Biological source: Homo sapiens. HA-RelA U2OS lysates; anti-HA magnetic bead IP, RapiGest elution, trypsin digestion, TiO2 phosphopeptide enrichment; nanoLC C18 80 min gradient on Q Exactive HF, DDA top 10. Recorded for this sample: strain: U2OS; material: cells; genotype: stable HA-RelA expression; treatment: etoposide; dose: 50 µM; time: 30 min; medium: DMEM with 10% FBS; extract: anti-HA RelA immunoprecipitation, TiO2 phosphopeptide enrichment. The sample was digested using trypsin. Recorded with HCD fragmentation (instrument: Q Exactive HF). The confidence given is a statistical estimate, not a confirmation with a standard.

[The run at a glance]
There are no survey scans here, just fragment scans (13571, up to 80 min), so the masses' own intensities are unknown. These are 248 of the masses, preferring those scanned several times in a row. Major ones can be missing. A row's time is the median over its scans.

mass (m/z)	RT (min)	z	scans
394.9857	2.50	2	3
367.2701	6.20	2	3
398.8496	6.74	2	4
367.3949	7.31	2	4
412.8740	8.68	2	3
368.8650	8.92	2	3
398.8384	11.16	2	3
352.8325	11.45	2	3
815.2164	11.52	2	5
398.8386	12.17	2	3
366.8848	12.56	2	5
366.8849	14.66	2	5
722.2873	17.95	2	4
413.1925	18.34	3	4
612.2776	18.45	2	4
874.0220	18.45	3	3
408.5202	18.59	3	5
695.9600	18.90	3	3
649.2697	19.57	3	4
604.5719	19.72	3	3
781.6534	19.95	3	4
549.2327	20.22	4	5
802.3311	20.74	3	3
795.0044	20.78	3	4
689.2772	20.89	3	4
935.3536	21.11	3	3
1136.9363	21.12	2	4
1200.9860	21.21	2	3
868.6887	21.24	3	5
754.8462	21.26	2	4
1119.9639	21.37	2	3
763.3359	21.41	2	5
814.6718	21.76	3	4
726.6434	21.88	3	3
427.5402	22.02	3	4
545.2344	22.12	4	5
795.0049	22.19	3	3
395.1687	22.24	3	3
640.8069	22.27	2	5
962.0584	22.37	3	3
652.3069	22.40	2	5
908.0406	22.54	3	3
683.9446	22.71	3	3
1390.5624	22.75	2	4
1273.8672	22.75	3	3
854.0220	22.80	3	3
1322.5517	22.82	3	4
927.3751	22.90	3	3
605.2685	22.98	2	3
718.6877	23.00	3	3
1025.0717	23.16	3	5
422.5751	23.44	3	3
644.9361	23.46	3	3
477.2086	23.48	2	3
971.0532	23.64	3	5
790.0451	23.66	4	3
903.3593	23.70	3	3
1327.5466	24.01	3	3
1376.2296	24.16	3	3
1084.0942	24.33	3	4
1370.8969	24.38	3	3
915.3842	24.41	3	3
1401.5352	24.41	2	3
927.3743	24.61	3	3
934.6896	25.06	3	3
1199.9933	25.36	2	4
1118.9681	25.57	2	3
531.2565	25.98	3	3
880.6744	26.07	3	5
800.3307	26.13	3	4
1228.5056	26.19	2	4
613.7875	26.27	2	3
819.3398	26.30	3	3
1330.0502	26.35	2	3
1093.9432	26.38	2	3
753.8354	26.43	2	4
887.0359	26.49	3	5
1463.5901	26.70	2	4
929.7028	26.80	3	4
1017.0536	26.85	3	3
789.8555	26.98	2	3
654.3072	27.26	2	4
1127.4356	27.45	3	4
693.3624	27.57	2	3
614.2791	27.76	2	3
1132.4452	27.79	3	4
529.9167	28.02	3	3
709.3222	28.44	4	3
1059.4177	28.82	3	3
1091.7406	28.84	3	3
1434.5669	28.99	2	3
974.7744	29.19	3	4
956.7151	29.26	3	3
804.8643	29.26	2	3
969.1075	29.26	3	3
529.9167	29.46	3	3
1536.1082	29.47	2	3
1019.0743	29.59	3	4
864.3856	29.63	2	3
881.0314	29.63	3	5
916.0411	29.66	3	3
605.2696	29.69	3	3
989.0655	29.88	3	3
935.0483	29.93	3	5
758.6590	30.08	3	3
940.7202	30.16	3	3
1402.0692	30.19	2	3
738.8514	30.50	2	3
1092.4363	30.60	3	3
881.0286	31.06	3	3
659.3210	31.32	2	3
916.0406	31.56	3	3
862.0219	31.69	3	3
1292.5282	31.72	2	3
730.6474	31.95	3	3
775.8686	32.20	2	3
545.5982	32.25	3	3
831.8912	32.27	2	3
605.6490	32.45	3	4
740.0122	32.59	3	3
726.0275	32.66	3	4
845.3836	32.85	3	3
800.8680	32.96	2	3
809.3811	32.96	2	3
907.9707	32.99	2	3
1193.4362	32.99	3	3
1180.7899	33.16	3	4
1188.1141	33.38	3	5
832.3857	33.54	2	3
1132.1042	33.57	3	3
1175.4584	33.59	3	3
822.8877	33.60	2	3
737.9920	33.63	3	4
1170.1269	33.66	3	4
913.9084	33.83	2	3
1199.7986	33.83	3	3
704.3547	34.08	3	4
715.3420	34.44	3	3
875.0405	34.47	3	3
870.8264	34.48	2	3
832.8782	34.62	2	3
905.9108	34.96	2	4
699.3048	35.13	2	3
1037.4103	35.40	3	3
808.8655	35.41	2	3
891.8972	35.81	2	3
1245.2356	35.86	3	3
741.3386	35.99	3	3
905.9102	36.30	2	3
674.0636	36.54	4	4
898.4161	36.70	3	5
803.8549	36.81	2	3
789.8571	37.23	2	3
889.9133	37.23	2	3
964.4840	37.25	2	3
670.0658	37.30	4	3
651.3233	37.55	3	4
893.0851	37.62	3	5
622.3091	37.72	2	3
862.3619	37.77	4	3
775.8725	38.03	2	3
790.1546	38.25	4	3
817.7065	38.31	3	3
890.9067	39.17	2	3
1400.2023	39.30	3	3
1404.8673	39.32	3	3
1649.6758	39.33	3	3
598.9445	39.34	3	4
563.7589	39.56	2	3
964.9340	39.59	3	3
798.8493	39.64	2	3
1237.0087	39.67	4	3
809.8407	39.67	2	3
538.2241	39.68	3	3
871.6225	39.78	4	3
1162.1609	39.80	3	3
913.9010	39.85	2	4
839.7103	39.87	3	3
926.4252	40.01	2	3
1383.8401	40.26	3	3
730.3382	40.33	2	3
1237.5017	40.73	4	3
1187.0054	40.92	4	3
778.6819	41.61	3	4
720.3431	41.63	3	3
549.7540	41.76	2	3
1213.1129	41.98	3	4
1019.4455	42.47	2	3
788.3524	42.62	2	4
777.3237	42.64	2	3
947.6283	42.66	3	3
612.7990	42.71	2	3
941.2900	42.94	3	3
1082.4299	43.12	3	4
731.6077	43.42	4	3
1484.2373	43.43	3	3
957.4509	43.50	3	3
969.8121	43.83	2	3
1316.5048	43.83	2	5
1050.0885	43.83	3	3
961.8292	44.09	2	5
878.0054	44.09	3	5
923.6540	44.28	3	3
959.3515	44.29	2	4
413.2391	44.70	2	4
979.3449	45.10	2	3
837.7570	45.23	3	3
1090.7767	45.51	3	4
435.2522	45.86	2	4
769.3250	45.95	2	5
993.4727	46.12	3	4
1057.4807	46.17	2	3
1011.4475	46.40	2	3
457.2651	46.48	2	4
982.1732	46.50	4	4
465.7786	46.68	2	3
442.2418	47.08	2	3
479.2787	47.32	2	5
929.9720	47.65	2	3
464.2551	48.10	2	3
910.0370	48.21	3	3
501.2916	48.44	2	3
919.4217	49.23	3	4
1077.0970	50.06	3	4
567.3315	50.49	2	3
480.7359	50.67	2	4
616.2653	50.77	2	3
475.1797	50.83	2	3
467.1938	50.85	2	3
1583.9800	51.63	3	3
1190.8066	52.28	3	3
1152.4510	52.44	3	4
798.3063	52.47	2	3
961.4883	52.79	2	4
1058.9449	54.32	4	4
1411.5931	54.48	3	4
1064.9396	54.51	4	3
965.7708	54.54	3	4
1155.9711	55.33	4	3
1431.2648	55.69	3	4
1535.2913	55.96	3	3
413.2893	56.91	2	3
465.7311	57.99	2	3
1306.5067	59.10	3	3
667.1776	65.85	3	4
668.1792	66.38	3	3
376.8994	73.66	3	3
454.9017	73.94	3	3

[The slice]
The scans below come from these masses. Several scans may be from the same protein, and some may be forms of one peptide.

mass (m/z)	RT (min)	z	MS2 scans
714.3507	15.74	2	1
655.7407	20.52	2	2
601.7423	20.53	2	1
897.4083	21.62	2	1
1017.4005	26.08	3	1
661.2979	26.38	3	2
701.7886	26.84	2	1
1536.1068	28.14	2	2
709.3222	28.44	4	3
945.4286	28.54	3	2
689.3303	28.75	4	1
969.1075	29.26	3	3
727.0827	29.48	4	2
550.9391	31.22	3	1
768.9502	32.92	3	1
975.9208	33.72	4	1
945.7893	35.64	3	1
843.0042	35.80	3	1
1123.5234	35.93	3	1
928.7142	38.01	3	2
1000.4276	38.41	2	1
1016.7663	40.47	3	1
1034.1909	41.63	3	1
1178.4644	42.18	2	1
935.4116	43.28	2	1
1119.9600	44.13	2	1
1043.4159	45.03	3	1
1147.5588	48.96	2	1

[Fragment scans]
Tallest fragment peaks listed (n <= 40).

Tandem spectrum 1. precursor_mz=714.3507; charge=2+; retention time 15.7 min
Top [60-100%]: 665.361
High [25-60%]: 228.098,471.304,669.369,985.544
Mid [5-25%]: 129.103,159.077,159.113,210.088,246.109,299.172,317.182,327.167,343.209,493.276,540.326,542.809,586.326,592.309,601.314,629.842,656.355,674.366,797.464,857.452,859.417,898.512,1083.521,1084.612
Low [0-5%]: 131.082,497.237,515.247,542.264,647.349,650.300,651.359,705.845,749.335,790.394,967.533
Fragment assignments: {"129.10": "y1-H2O", "131.08": "a2", "159.08": "b2", "228.10": "b3-H2O", "246.11": "b3", "299.17": "internal STK-H2O", "317.18": "internal STK", "327.17": "b4-H2O", "471.30": "y4", "493.28": "y9-H3PO4++", "515.25": "b6-H2O", "540.33": "y5-H3PO4", "542.26": "y9++", "542.81": "y10-H3PO4++", "586.33": "y11-H3PO4++", "592.31": "b12-H3PO4++", "629.84": "y12-H3PO4++", "665.36": "prec-H3PO4++", "669.37": "y6-H3PO4", "749.34": "y6-H2O", "790.39": "b8", "797.46": "y7-H3PO4", "859.42": "b9-H3PO4", "898.51": "y8-H3PO4", "985.54": "y9-H3PO4", "1083.52": "y9", "1084.61": "y10-H3PO4"}
Possible sequences: {"ASSVSTKES(ph)PARK": "99%"}

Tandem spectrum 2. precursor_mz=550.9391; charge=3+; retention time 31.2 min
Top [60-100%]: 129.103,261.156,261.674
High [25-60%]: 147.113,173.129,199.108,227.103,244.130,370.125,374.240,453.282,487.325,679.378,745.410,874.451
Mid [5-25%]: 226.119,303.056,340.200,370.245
Fragment assignments: {"129.10": "y1-H2O", "147.11": "y1", "199.11": "internal PE-CO", "227.10": "internal PE", "244.13": "y2-NH3", "261.16": "y2", "370.25": "b4", "374.24": "y3", "453.28": "b5-H3PO4", "487.33": "y4", "679.38": "b7-H3PO4", "745.41": "y6", "874.45": "y7"}
Possible sequences: {"GAKLT(ph)PEEEEILNK": "99%"}

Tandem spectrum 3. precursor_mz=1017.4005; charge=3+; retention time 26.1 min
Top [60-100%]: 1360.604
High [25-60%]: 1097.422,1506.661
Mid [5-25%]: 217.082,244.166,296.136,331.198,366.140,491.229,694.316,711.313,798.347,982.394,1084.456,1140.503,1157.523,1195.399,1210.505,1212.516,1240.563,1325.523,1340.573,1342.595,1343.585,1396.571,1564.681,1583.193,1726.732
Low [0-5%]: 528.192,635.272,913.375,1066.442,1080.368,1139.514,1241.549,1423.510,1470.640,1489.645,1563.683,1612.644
Fragment assignments: {"244.17": "y2", "296.14": "b3", "331.20": "y3", "491.23": "y4", "635.27": "b13++", "694.32": "b7", "711.31": "y6", "798.35": "y7", "913.38": "y8", "982.39": "y9-H3PO4", "1066.44": "b11-H2O", "1080.37": "y9", "1084.46": "b11", "1097.42": "y10-H3PO4", "1195.40": "y10", "1210.51": "y11-H3PO4", "1212.52": "b12", "1325.52": "y12-H3PO4", "1340.57": "b14", "1396.57": "y13-H3PO4", "1423.51": "y12", "1612.64": "y15-H3PO4"}
Possible sequences: {"ASHPTAESSSEQGASEADIDS(ph)DSGYC(cam)SPK": "95%"}

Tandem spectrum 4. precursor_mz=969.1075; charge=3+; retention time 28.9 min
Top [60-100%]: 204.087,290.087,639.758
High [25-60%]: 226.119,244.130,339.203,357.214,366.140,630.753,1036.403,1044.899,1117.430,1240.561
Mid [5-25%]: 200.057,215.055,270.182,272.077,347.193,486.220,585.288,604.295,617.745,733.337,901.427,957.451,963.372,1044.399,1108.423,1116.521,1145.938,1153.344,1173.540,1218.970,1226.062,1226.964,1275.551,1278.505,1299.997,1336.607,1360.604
Fragment assignments: {"226.12": "b2-H2O", "244.13": "b2", "339.20": "b3-H2O", "347.19": "y3", "357.21": "b3", "486.22": "internal VEQE", "585.29": "internal PSTAEV", "604.30": "y5", "733.34": "y6", "901.43": "y8-H3PO4", "1116.52": "y10-H3PO4", "1173.54": "y11-H3PO4", "1226.06": "y23-H3PO4++", "1336.61": "y12-H3PO4"}
Possible sequences: {"DKLPSTAEVKEDSAYGSQS(ph)VEQEAEK": "80%", "DKLPSTAEVKEDSAYGS(ph)QSVEQEAEK": "10%"}
Positional isomers that this scan does not fully resolve.

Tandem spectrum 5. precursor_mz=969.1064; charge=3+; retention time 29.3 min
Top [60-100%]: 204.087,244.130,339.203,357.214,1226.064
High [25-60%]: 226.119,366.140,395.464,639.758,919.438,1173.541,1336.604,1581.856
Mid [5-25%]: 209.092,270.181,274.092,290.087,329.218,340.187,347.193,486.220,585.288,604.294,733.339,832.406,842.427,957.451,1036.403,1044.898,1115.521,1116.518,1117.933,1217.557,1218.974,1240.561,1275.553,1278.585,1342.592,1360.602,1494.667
Fragment assignments: {"226.12": "b2-H2O", "244.13": "b2", "329.22": "a3", "339.20": "b3-H2O", "340.19": "b3-NH3", "347.19": "y3", "357.21": "b3", "486.22": "internal VEQE", "585.29": "internal PSTAEV", "604.29": "y5", "733.34": "y6", "832.41": "y7", "842.43": "b8", "919.44": "y8", "1116.52": "y10-H3PO4", "1173.54": "y11-H3PO4", "1226.06": "y23-H3PO4++", "1336.60": "y12-H3PO4", "1494.67": "y14-H3PO4"}
Possible sequences: {"DKLPSTAEVKEDSAYGS(ph)QSVEQEAEK": "85%", "DKLPSTAEVKEDSAYGSQS(ph)VEQEAEK": "5%"}
Positional isomers that this scan does not fully resolve.

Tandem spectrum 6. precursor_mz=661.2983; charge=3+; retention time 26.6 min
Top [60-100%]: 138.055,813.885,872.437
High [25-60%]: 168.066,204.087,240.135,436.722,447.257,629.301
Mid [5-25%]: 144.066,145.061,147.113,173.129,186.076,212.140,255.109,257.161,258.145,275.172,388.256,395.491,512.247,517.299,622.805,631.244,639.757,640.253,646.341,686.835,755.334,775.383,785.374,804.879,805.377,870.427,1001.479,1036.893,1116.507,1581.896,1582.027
Fragment assignments: {"145.06": "b2", "147.11": "y1", "240.14": "b3-H2O", "257.16": "y2-H2O", "258.15": "b3", "275.17": "y2", "388.26": "y3", "436.72": "y7++", "512.25": "b6-H3PO4", "517.30": "y4", "622.81": "y10++", "646.34": "y5", "686.84": "y12++", "775.38": "y6", "785.37": "y14-H3PO4++", "805.38": "b16-H3PO4++", "813.89": "y15-H3PO4++", "870.43": "y16-H3PO4++", "872.44": "y7", "1001.48": "y8", "1116.51": "y9"}
Possible sequences: {"GSLGS(ph)QGAKDEPEEELQK": "99%"}

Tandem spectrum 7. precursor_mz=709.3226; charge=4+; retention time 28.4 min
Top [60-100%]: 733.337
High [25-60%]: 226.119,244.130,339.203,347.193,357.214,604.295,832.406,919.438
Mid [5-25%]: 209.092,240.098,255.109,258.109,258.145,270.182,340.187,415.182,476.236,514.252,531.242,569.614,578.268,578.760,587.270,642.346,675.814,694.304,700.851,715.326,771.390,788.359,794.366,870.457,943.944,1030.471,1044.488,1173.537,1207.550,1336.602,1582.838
Fragment assignments: {"226.12": "b2-H2O", "240.10": "internal EQ-H2O", "244.13": "b2", "258.11": "internal EQ", "258.15": "y2-H2O", "339.20": "b3-H2O", "340.19": "b3-NH3", "347.19": "y3", "357.21": "b3", "415.18": "internal PSTE", "476.24": "y4", "514.25": "internal PSTEV", "587.27": "y5-NH3", "604.30": "y5", "642.35": "b6", "700.85": "b13++", "715.33": "y6-H2O", "733.34": "y6", "771.39": "b7", "832.41": "y7", "870.46": "b8", "919.44": "y8", "1030.47": "y9-NH3", "1173.54": "y11-H3PO4", "1336.60": "y12-H3PO4"}
Possible sequences: {"DKLPSTEVKEDSAYGS(ph)QSVEQEAEK": "70%", "DKLPSTEVKEDS(ph)AYGSQSVEQEAEK": "20%", "DKLPSTEVKEDSAY(ph)GSQSVEQEAEK": "5%"}
Positional isomers that this scan does not fully resolve.

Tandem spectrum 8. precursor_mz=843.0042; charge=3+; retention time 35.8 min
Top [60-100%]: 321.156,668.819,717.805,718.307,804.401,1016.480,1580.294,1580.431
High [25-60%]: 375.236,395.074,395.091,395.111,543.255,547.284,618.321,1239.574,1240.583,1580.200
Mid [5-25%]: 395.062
Fragment assignments: {"375.24": "y3", "543.26": "y10-H3PO4++", "547.28": "y5", "618.32": "y6", "668.82": "y13-H3PO4++", "717.81": "y13++", "718.31": "y13++ isotope", "804.40": "y7", "1016.48": "y9", "1239.57": "y12-H3PO4", "1240.58": "y12-H3PO4 isotope"}
Possible sequences: {"M(ox)GAQQDDGSDAPPGS(ph)PDWAGDVTR isolated at M+1": "90%"}

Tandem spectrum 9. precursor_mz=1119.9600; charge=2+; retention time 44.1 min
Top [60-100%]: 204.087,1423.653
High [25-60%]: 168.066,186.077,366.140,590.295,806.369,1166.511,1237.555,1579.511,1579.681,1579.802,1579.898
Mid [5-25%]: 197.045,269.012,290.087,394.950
Fragment assignments: {"590.30": "y4", "806.37": "y6", "1166.51": "y9", "1237.56": "y10", "1423.65": "y12"}
Possible sequences: {"S(ph)NSC(cam)SSISVASC(cam)ISEWEQK": "40%", "SNSC(cam)S(ph)SISVASC(cam)ISEWEQK": "20%", "SNS(ph)C(cam)SSISVASC(cam)ISEWEQK": "15%", "SNSC(cam)SS(ph)ISVASC(cam)ISEWEQK": "10%"}
Positional isomers that this scan does not fully resolve.

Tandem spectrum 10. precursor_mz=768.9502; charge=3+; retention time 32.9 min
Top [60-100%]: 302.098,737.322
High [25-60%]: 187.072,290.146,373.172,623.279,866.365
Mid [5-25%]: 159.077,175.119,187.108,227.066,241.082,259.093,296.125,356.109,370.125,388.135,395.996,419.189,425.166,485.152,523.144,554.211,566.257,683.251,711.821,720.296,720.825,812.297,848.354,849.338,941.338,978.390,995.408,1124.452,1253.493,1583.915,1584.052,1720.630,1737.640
Fragment assignments: {"159.08": "a2", "175.12": "y1", "187.07": "b2", "241.08": "internal EE-H2O", "259.09": "internal EE", "290.15": "y2", "302.10": "b3", "370.13": "internal EEE-H2O", "388.14": "internal EEE", "419.19": "y3", "523.14": "internal PS(ph)EE", "554.21": "y9-NH3++", "566.26": "y4", "623.28": "y5", "720.30": "y6-NH3", "737.32": "y6", "812.30": "y13-NH3++", "848.35": "y7-H2O", "849.34": "y7-NH3", "866.37": "y7", "978.39": "y8-NH3", "995.41": "y8", "1124.45": "y9", "1253.49": "y10"}
Possible sequences: {"GEDVPS(ph)EEEEEEENGFEDR": "99%"}

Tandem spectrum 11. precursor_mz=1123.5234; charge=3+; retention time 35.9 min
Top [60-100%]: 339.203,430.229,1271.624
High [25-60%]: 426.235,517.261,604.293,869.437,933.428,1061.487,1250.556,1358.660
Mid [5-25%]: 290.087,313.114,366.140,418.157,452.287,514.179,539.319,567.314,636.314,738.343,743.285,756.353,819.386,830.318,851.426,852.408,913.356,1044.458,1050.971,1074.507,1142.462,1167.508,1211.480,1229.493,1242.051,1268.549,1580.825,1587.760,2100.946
Fragment assignments: {"313.11": "b3-H2O", "339.20": "internal PLQ", "418.16": "b4", "426.24": "internal QSPL", "430.23": "y4", "452.29": "internal PLQI", "514.18": "internal PEGDD", "517.26": "y5", "604.29": "y6", "636.31": "y12++", "738.34": "b7-H2O", "756.35": "b7", "819.39": "y8", "851.43": "b8-H2O", "852.41": "b8-NH3", "869.44": "b8", "933.43": "y9", "1044.46": "y10-NH3", "1050.97": "y20++", "1061.49": "y10", "1242.05": "y24-NH3++", "1250.56": "y24++", "1271.62": "y12", "1358.66": "y13", "1587.76": "y15", "2100.95": "y20"}
Possible sequences: {"DSQSPLQIPQSSPEGDDTQSPLQNSQSSPEGK": "90%"}

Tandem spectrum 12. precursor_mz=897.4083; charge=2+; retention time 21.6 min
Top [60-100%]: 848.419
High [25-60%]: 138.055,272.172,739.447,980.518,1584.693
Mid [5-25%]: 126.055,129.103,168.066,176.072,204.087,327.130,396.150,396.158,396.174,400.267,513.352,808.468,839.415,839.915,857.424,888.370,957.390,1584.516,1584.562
Fragment assignments: {"272.17": "y2", "327.13": "b3", "396.15": "b4-H2O", "400.27": "y3", "513.35": "y4", "739.45": "y6", "808.47": "y7-H3PO4", "848.42": "prec-H3PO4++", "888.37": "b9", "957.39": "b10-H3PO4", "980.52": "y9-H3PO4"}
Possible sequences: {"(pyro)-QQSSSSKGDS(ph)PELKPR": "90%"}

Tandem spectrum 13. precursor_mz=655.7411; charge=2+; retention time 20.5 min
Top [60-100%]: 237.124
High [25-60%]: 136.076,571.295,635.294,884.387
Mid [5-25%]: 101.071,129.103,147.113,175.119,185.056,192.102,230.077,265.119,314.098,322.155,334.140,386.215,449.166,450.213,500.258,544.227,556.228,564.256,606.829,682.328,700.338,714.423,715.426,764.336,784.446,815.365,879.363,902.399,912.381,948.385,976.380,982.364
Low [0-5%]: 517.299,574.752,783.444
Fragment assignments: {"101.07": "immonium Q", "136.08": "immonium Y", "175.12": "y1", "237.12": "a2", "265.12": "b2", "322.16": "y2", "334.14": "b3-H3PO4", "386.22": "y3-CH4SO", "449.17": "b4-H3PO4", "450.21": "y3", "500.26": "y4-CH4SO", "556.23": "y9-H3PO4++", "564.26": "y4", "571.30": "y5-CH4SO", "635.29": "y5", "700.34": "y6-CH4SO", "764.34": "y6", "815.37": "y7-CH4SO", "879.36": "y7", "948.39": "y8-H3PO4", "982.36": "y8-CH4SO"}
Possible sequences: {"TYS(ph)DEANQM(ox)R": "99%"}

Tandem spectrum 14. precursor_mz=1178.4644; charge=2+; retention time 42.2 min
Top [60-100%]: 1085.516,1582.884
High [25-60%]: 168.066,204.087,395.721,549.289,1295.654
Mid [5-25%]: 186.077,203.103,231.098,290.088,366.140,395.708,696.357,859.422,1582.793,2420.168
Fragment assignments: {"203.10": "a2", "231.10": "b2", "549.29": "y5", "696.36": "y6", "859.42": "y7", "1085.52": "y9", "1295.65": "y11"}
Possible sequences: {"TEDTDC(cam)DGS(ph)PLPEYFTEATK": "80%", "TEDT(ph)DC(cam)DGSPLPEYFTEATK": "10%"}
Positional isomers that this scan does not fully resolve.

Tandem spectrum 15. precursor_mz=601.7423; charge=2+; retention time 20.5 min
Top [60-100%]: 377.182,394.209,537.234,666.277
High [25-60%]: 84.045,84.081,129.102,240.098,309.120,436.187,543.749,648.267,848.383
Fragment assignments: {"84.05": "immonium E-H2O", "84.08": "immonium K-NH3", "129.10": "y1-H2O", "240.10": "b2-NH3", "436.19": "y3", "537.23": "y4", "648.27": "y5-H2O", "666.28": "y5", "848.38": "y7-H3PO4"}
Possible sequences: {"QQS(ph)LETC(cam)EK": "99%"}

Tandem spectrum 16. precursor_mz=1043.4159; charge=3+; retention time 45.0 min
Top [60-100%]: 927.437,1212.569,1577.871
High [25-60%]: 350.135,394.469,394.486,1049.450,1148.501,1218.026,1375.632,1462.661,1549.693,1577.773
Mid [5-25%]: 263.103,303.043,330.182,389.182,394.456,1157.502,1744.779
Fragment assignments: {"330.18": "b3-H2O", "350.14": "internal SFD", "927.44": "y8", "1157.50": "y22-H3PO4++", "1212.57": "y11", "1375.63": "y12", "1462.66": "y13", "1549.69": "y14"}
Possible sequences: {"LSFDSS(ph)PTSS(ph)TDGHSSYGLDSGFC(cam)TISR": "10%", "LSFDSS(ph)PTS(ph)STDGHSSYGLDSGFC(cam)TISR": "10%", "LSFDSS(ph)PT(ph)SSTDGHSSYGLDSGFC(cam)TISR": "5%", "LSFDSS(ph)PTSST(ph)DGHSSYGLDSGFC(cam)TISR": "5%"}
Positional isomers that this scan does not fully resolve.

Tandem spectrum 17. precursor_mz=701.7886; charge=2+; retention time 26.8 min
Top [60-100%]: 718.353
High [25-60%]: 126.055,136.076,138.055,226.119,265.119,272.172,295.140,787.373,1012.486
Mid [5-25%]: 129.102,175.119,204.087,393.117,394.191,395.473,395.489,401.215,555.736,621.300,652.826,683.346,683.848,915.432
Fragment assignments: {"136.08": "immonium Y", "175.12": "y1", "226.12": "internal PQ", "265.12": "a2", "272.17": "y2", "393.12": "internal PQS(ph)", "394.19": "y7-H3PO4++", "401.22": "y3", "555.74": "y9++", "621.30": "y5", "718.35": "y6", "787.37": "y7-H3PO4", "915.43": "y8-H3PO4", "1012.49": "y9-H3PO4"}
Possible sequences: {"YEPQS(ph)PGYEPR": "99%"}

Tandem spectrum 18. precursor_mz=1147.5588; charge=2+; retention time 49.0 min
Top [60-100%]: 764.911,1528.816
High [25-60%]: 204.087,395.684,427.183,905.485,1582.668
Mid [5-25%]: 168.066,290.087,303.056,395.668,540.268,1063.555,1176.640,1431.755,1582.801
Fragment assignments: {"427.18": "b4-H3PO4", "540.27": "b5-H3PO4", "764.91": "y15++", "905.49": "y8", "1063.56": "y10", "1176.64": "y11", "1431.76": "y14", "1528.82": "y15"}
Possible sequences: {"S(ph)IEDLQPPSALSAPFTNSLAR": "90%"}

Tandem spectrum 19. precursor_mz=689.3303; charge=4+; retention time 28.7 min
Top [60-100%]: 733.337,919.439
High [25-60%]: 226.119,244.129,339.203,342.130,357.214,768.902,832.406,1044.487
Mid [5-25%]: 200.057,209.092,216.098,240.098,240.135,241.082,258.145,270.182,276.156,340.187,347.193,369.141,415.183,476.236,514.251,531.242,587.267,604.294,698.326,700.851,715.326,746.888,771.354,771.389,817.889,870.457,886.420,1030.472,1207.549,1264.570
Fragment assignments: {"216.10": "internal SQ", "226.12": "b2-H2O", "244.13": "b2", "258.15": "y2-H2O", "276.16": "y2", "339.20": "b3-H2O", "340.19": "b3-NH3", "347.19": "y3", "357.21": "b3", "415.18": "internal PSTE", "476.24": "y4", "514.25": "internal PSTEV", "587.27": "y5-NH3", "604.29": "y5", "700.85": "b13++", "715.33": "y6-H2O", "733.34": "y6", "771.39": "b7", "832.41": "y7", "870.46": "b8", "919.44": "y8", "1030.47": "y9-NH3"}
Possible sequences: {"DKLPSTEVKEDSAYGSQSVEQEAEK": "99%"}

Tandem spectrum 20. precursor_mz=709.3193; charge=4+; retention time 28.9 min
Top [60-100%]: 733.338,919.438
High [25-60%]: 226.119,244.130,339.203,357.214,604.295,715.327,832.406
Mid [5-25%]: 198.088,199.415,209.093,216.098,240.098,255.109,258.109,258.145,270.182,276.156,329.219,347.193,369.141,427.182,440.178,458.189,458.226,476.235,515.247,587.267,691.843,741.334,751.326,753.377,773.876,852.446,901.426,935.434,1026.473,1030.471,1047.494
Compared with scan 19, this peptide measures about 79.96 Da heavier. Recurring here: scan 19's b3, y2, y3, y4, y5, y6, y7 and y8.
Fragment assignments: {"198.09": "internal SQ-H2O", "216.10": "internal SQ", "226.12": "b2-H2O", "240.10": "internal EQ-H2O", "244.13": "b2", "258.11": "internal EQ", "258.15": "y2-H2O", "276.16": "y2", "329.22": "a3", "339.20": "b3-H2O", "347.19": "y3", "357.21": "b3", "458.19": "internal EQEA", "458.23": "y4-H2O", "476.24": "y4", "515.25": "y9-H2O++", "587.27": "y5-NH3", "604.30": "y5", "691.84": "b13-H3PO4++", "715.33": "y6-H2O", "733.34": "y6", "753.38": "b7-H3PO4", "832.41": "y7", "852.45": "b8-H3PO4", "901.43": "y8-H2O", "919.44": "y8", "1030.47": "y9-NH3", "1047.49": "y9"}
Possible sequences: {"DKLPS(ph)TEVKEDSAYGSQSVEQEAEK": "50%", "DKLPST(ph)EVKEDSAYGSQSVEQEAEK": "45%"}
Positional isomers that this scan does not fully resolve.

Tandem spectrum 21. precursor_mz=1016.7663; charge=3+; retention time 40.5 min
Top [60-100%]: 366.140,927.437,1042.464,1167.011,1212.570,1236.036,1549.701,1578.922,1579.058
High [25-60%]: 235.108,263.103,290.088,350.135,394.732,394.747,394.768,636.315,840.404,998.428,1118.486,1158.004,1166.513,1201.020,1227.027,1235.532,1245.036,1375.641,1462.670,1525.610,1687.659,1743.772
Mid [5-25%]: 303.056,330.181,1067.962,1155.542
Fragment assignments: {"235.11": "internal SF", "263.10": "internal FD", "330.18": "b3-H2O", "350.14": "internal SFD", "636.32": "y5", "840.40": "y7", "927.44": "y8", "1042.46": "y9", "1155.54": "y10", "1166.51": "y22++", "1167.01": "y22++ isotope", "1201.02": "y23-H3PO4++", "1212.57": "y11", "1375.64": "y12", "1462.67": "y13", "1549.70": "y14", "1743.77": "y16"}
Possible sequences: {"LSFDSS(ph)PTSSTDGHSSYGLDSGFC(cam)TISR": "75%"}

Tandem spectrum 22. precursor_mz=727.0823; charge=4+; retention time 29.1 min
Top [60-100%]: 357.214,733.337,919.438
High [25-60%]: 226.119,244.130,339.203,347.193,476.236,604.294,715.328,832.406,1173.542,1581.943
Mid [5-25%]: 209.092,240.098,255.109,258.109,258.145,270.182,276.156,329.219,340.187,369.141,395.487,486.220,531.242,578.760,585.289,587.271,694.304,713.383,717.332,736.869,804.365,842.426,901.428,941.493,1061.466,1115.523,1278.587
Same neutral mass as scan 5, in a different charge state and at about the same time. The peaks in common include scan 5's b2, b3, b8, y3, y5, y6, y7 and y8.
Fragment assignments: {"226.12": "b2-H2O", "240.10": "internal EQ-H2O", "244.13": "b2", "258.11": "internal EQ", "258.15": "y2-H2O", "276.16": "y2", "329.22": "a3", "339.20": "b3-H2O", "340.19": "b3-NH3", "347.19": "y3", "357.21": "b3", "476.24": "y4", "486.22": "internal VEQE", "585.29": "internal PSTAEV", "587.27": "y5-NH3", "604.29": "y5", "713.38": "b7", "715.33": "y6-H2O", "733.34": "y6", "832.41": "y7", "842.43": "b8", "901.43": "y8-H2O", "919.44": "y8", "941.49": "b9", "1173.54": "y11-H3PO4"}
Possible sequences: {"DKLPSTAEVKEDSAYGS(ph)QSVEQEAEK": "50%", "DKLPSTAEVKEDS(ph)AYGSQSVEQEAEK": "40%"}
Positional isomers that this scan does not fully resolve.

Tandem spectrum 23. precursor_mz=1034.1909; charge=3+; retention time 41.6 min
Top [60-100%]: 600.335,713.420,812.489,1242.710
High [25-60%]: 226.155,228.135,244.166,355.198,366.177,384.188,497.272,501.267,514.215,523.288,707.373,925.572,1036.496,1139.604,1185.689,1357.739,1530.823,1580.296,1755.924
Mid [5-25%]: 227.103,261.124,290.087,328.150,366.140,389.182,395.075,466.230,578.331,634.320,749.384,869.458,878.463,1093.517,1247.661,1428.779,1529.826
Fragment assignments: {"226.16": "y2-H2O", "227.10": "internal EP", "228.14": "b2", "244.17": "y2", "261.12": "internal PY", "328.15": "internal PET", "355.20": "y3-NH3", "384.19": "b4-H3PO4", "497.27": "b5-H3PO4", "501.27": "y4", "514.22": "internal PETAD", "523.29": "internal PKEPA", "600.34": "y5", "713.42": "y6", "812.49": "y7", "869.46": "y16-H2O++", "878.46": "y16++", "925.57": "y8", "1139.60": "y21++", "1185.69": "y10", "1242.71": "y11", "1247.66": "b12-H3PO4", "1357.74": "y12", "1428.78": "y13", "1529.83": "y14", "1530.82": "y14 isotope", "1755.92": "y16"}
Possible sequences: {"LNSS(ph)IVEPKEPAPETADGPYLVIVEQPK": "55%", "LNS(ph)SIVEPKEPAPETADGPYLVIVEQPK": "40%"}
Positional isomers that this scan does not fully resolve.

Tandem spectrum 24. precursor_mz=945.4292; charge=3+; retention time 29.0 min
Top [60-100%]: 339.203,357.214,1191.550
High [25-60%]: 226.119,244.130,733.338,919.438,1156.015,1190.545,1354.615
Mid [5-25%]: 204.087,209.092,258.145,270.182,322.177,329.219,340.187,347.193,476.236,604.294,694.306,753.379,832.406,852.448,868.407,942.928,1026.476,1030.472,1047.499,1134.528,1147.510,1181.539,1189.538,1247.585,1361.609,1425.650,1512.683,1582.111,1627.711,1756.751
Compared with scan 19, the neutral mass is about 79.97 Da heavier. The peaks in common include that scan's b2, b3, y3, y4, y5, y6, y7 and y8.
Fragment assignments: {"226.12": "b2-H2O", "244.13": "b2", "258.15": "y2-H2O", "329.22": "a3", "339.20": "b3-H2O", "340.19": "b3-NH3", "347.19": "y3", "357.21": "b3", "476.24": "y4", "604.29": "y5", "733.34": "y6", "753.38": "b7-H3PO4", "832.41": "y7", "852.45": "b8-H3PO4", "919.44": "y8", "942.93": "y17++", "1030.47": "y9-NH3", "1047.50": "y9", "1134.53": "y10", "1190.55": "b10-NH3", "1191.55": "y11", "1354.62": "y12", "1425.65": "y13", "1512.68": "y14", "1627.71": "y15", "1756.75": "y16"}
Possible sequences: {"DKLPST(ph)EVKEDSAYGSQSVEQEAEK": "60%", "DKLPS(ph)TEVKEDSAYGSQSVEQEAEK": "40%"}
Positional isomers that this scan does not fully resolve.

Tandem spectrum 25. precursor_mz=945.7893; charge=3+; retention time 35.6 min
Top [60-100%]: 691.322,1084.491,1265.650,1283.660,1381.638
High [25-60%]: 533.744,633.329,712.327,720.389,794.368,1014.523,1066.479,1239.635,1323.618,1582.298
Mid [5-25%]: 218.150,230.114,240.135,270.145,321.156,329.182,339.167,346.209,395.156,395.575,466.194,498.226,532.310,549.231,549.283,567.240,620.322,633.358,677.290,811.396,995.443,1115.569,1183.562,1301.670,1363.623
Fragment assignments: {"218.15": "y2", "230.11": "a2", "270.15": "internal PAT", "329.18": "y3-NH3", "346.21": "y3", "395.16": "b4-NH3", "466.19": "b5-NH3", "532.31": "y5", "567.24": "b6-NH3", "633.36": "y6", "691.32": "y13++", "712.33": "b7", "720.39": "y7", "794.37": "b8-NH3", "811.40": "b8", "995.44": "b10-H2O", "1014.52": "y10-H3PO4", "1066.48": "b11-H2O", "1084.49": "b11", "1115.57": "y11-H3PO4", "1183.56": "b12", "1283.66": "y13-H3PO4", "1323.62": "b14-H2O", "1363.62": "y13-H2O", "1381.64": "y13"}
Possible sequences: {"QEGPATQVDSAVGTLPATS(ph)PQSTSVQAK": "85%"}

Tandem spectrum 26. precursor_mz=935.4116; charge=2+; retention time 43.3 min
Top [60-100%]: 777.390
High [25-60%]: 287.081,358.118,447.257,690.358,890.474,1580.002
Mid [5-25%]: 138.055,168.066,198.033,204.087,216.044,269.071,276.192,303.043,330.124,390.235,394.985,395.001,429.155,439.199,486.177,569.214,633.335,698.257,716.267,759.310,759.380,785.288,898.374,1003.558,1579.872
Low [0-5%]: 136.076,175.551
Fragment assignments: none made
Possible sequences: unidentified

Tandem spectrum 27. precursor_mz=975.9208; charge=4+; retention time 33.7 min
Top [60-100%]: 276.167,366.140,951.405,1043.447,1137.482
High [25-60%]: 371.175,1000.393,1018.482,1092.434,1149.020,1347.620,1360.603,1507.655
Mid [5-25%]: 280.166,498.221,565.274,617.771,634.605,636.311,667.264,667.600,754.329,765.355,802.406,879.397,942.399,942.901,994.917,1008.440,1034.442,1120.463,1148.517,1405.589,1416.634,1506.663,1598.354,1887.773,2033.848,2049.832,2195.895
Fragment assignments: {"276.17": "y2", "371.18": "internal PLC(cam)", "498.22": "internal PPTSD", "565.27": "b6", "617.77": "b12++", "636.31": "b7", "667.26": "y18+++", "667.60": "y18+++ isotope", "754.33": "b14++", "765.36": "b8", "802.41": "y7", "879.40": "b9", "994.92": "y19-H3PO4++", "1000.39": "y18++", "1008.44": "b10", "1018.48": "y9", "1043.45": "y20-H3PO4++", "1092.43": "y20++", "1120.46": "b11-NH3", "1137.48": "b11", "1148.52": "y22-H3PO4++", "1149.02": "y22-H3PO4++ isotope", "1347.62": "b13", "1507.66": "b14"}
Possible sequences: {"AGADIHAENEEPLC(cam)PLPSPPTSDSDS(ph)DSEGPEKDTR": "30%", "AGADIHAENEEPLC(cam)PLPSPPTSDS(ph)DSDSEGPEKDTR": "25%", "AGADIHAENEEPLC(cam)PLPSPPTS(ph)DSDSDSEGPEKDTR": "20%", "AGADIHAENEEPLC(cam)PLPSPPT(ph)SDSDSDSEGPEKDTR": "10%"}
Positional isomers that this scan does not fully resolve.

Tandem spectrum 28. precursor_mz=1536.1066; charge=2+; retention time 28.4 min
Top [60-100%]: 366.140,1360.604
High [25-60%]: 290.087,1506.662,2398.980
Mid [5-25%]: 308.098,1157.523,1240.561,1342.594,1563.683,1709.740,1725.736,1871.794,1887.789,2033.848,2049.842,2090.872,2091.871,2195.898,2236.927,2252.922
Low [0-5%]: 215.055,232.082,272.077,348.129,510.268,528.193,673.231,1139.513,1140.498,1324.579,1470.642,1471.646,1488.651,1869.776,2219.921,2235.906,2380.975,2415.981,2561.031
Fragment assignments: none made
Possible sequences: none found

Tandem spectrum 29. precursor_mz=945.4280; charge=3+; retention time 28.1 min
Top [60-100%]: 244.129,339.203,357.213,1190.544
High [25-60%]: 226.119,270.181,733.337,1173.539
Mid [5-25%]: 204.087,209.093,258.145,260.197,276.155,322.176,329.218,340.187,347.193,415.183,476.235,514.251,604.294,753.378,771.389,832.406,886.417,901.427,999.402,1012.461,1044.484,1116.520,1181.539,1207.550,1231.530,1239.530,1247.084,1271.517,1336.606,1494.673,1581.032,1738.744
Compared with scan 19, the neutral mass is about 79.97 Da heavier. The peaks in common include that scan's b3, b7, y2, y3, y4, y5, y6 and y7. Shifted by that mass: scan 19's y8 to 999.40.
Fragment assignments: {"226.12": "b2-H2O", "244.13": "b2", "258.15": "y2-H2O", "276.16": "y2", "329.22": "a3", "339.20": "b3-H2O", "340.19": "b3-NH3", "347.19": "y3", "357.21": "b3", "415.18": "internal PSTE", "476.24": "y4", "514.25": "internal PSTEV", "604.29": "y5", "733.34": "y6", "753.38": "b7-H2O", "771.39": "b7", "832.41": "y7", "901.43": "y8-H3PO4", "999.40": "y8", "1116.52": "y10-H3PO4", "1173.54": "y11-H3PO4", "1190.54": "y22-H3PO4++", "1239.53": "y22++", "1247.08": "y23-H3PO4++", "1271.52": "y11", "1336.61": "y12-H3PO4", "1494.67": "y14-H3PO4", "1738.74": "y16-H3PO4"}
Possible sequences: {"DKLPSTEVKEDSAYGSQS(ph)VEQEAEK": "98%"}

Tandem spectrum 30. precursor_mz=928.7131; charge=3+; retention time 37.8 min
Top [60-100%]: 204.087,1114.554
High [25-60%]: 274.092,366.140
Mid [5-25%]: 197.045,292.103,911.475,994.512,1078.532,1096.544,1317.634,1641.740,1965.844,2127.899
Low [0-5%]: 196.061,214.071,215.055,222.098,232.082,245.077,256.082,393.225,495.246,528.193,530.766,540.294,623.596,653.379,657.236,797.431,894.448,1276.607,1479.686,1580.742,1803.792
Fragment assignments: {"204.09": "oxonium HexNAc", "274.09": "oxonium NeuAc-H2O", "292.10": "oxonium NeuAc", "366.14": "oxonium HexHexNAc", "393.23": "y3", "528.19": "oxonium Hex2HexNAc", "540.29": "y4", "653.38": "y5", "657.24": "oxonium HexHexNAcNeuAc", "797.43": "y7", "911.48": "Y0", "1114.55": "Y1", "1317.63": "Y2", "1479.69": "Y3", "1641.74": "Y4", "1803.79": "Y5"}
Possible sequences: {"N(HexNAc3Hex6NeuAc1)GSLFAFR": "90%"}

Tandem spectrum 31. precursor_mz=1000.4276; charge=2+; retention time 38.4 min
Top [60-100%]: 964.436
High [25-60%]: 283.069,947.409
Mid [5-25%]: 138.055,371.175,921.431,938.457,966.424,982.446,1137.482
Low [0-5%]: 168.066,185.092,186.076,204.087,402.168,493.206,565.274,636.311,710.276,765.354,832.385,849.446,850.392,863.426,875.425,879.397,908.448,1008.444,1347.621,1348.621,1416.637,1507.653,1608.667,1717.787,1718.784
Fragment assignments: {"185.09": "y2-H3PO4", "283.07": "y2", "371.18": "internal PLC(cam)", "493.21": "y4", "565.27": "b6", "636.31": "b7", "765.35": "b8", "850.39": "b16-H2O++", "879.40": "b9", "1008.44": "b10", "1137.48": "b11", "1347.62": "b13", "1348.62": "b13 isotope", "1507.65": "b14", "1717.79": "b16", "1718.78": "b16 isotope"}
Possible sequences: {"AGADIHAENEEPLC(cam)PLPS(ph)": "99%"}

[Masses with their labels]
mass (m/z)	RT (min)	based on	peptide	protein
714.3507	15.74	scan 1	ASSVSTKES(ph)PARK	TCOF1
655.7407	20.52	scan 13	TYS(ph)DEANQM(ox)R	RAB11FIP5
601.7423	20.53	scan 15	QQS(ph)LETC(cam)EK	ARHGAP11A
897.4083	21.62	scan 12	(pyro)-QQSSSSKGDS(ph)PELKPR	DAB2IP
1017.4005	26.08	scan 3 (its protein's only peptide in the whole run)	ASHPTAESSSEQGASEADIDS(ph)DSGYC(cam)SPK	SECISBP2L (rests on one peptide)
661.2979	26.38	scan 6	GSLGS(ph)QGAKDEPEEELQK	TCOF1
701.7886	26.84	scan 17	YEPQS(ph)PGYEPR	ZNF768
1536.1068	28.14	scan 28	unknown	-
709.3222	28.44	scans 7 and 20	DKLPSTEVKEDSAYGS(ph)QSVEQEAEK (site uncertain)	a variant or close relative of NFKB2
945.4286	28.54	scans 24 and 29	DKLPSTEVKEDSAYGSQS(ph)VEQEAEK	a variant or close relative of NFKB2
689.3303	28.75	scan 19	DKLPSTEVKEDSAYGSQSVEQEAEK	a variant or close relative of NFKB2
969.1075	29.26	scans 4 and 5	DKLPSTAEVKEDSAYGS(ph)QSVEQEAEK (site uncertain)	NFKB2
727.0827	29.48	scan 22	DKLPSTAEVKEDSAYGS(ph)QSVEQEAEK (site uncertain)	NFKB2
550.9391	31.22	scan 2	GAKLT(ph)PEEEEILNK	RPS8
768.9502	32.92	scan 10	GEDVPS(ph)EEEEEEENGFEDR	NOB1
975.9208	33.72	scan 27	AGADIHAENEEPLC(cam)PLPSPPTSDSDS(ph)DSEGPEKDTR (site uncertain)	NFKB2
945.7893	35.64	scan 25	QEGPATQVDSAVGTLPATS(ph)PQSTSVQAK	a variant or close relative of TCOF1
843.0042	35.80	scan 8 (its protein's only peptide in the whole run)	M(ox)GAQQDDGSDAPPGS(ph)PDWAGDVTR isolated at M+1	ARHGEF17 (rests on one peptide)
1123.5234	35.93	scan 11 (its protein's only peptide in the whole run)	DSQSPLQIPQSSPEGDDTQSPLQNSQSSPEGK	MAGEC1 (rests on one peptide)
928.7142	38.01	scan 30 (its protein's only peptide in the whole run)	N(HexNAc3Hex6NeuAc1)GSLFAFR	VTN (rests on one peptide)
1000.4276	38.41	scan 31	AGADIHAENEEPLC(cam)PLPS(ph)	NFKB2
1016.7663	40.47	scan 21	LSFDSS(ph)PTSSTDGHSSYGLDSGFC(cam)TISR (uncertain)	CDC42EP1, if the peptide is right
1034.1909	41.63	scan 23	LNSS(ph)IVEPKEPAPETADGPYLVIVEQPK (site uncertain)	NFKB2
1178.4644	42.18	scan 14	TEDTDC(cam)DGS(ph)PLPEYFTEATK (site uncertain)	PTPN13
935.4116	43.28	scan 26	unknown	-
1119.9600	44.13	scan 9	S(ph)NSC(cam)SSISVASC(cam)ISEWEQK (site uncertain)	KIF23
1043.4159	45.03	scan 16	LSFDSS(ph)PTSS(ph)TDGHSSYGLDSGFC(cam)TISR (only a guess)	CDC42EP1, if the peptide is right
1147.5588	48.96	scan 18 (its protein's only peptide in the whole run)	S(ph)IEDLQPPSALSAPFTNSLAR	FMNL3 (rests on one peptide)

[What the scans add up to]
- Scans 1, 6 and 25: 3 peptides of Treacle protein (TCOF1, Q13428) or of its close relatives.
- Scans 4, 5, 7, 19, 20, 22, 23, 24, 27, 29 and 31: 5 peptides of Nuclear factor NF-kappa-B p100 subunit (NFKB2, Q00653) or of its close relatives.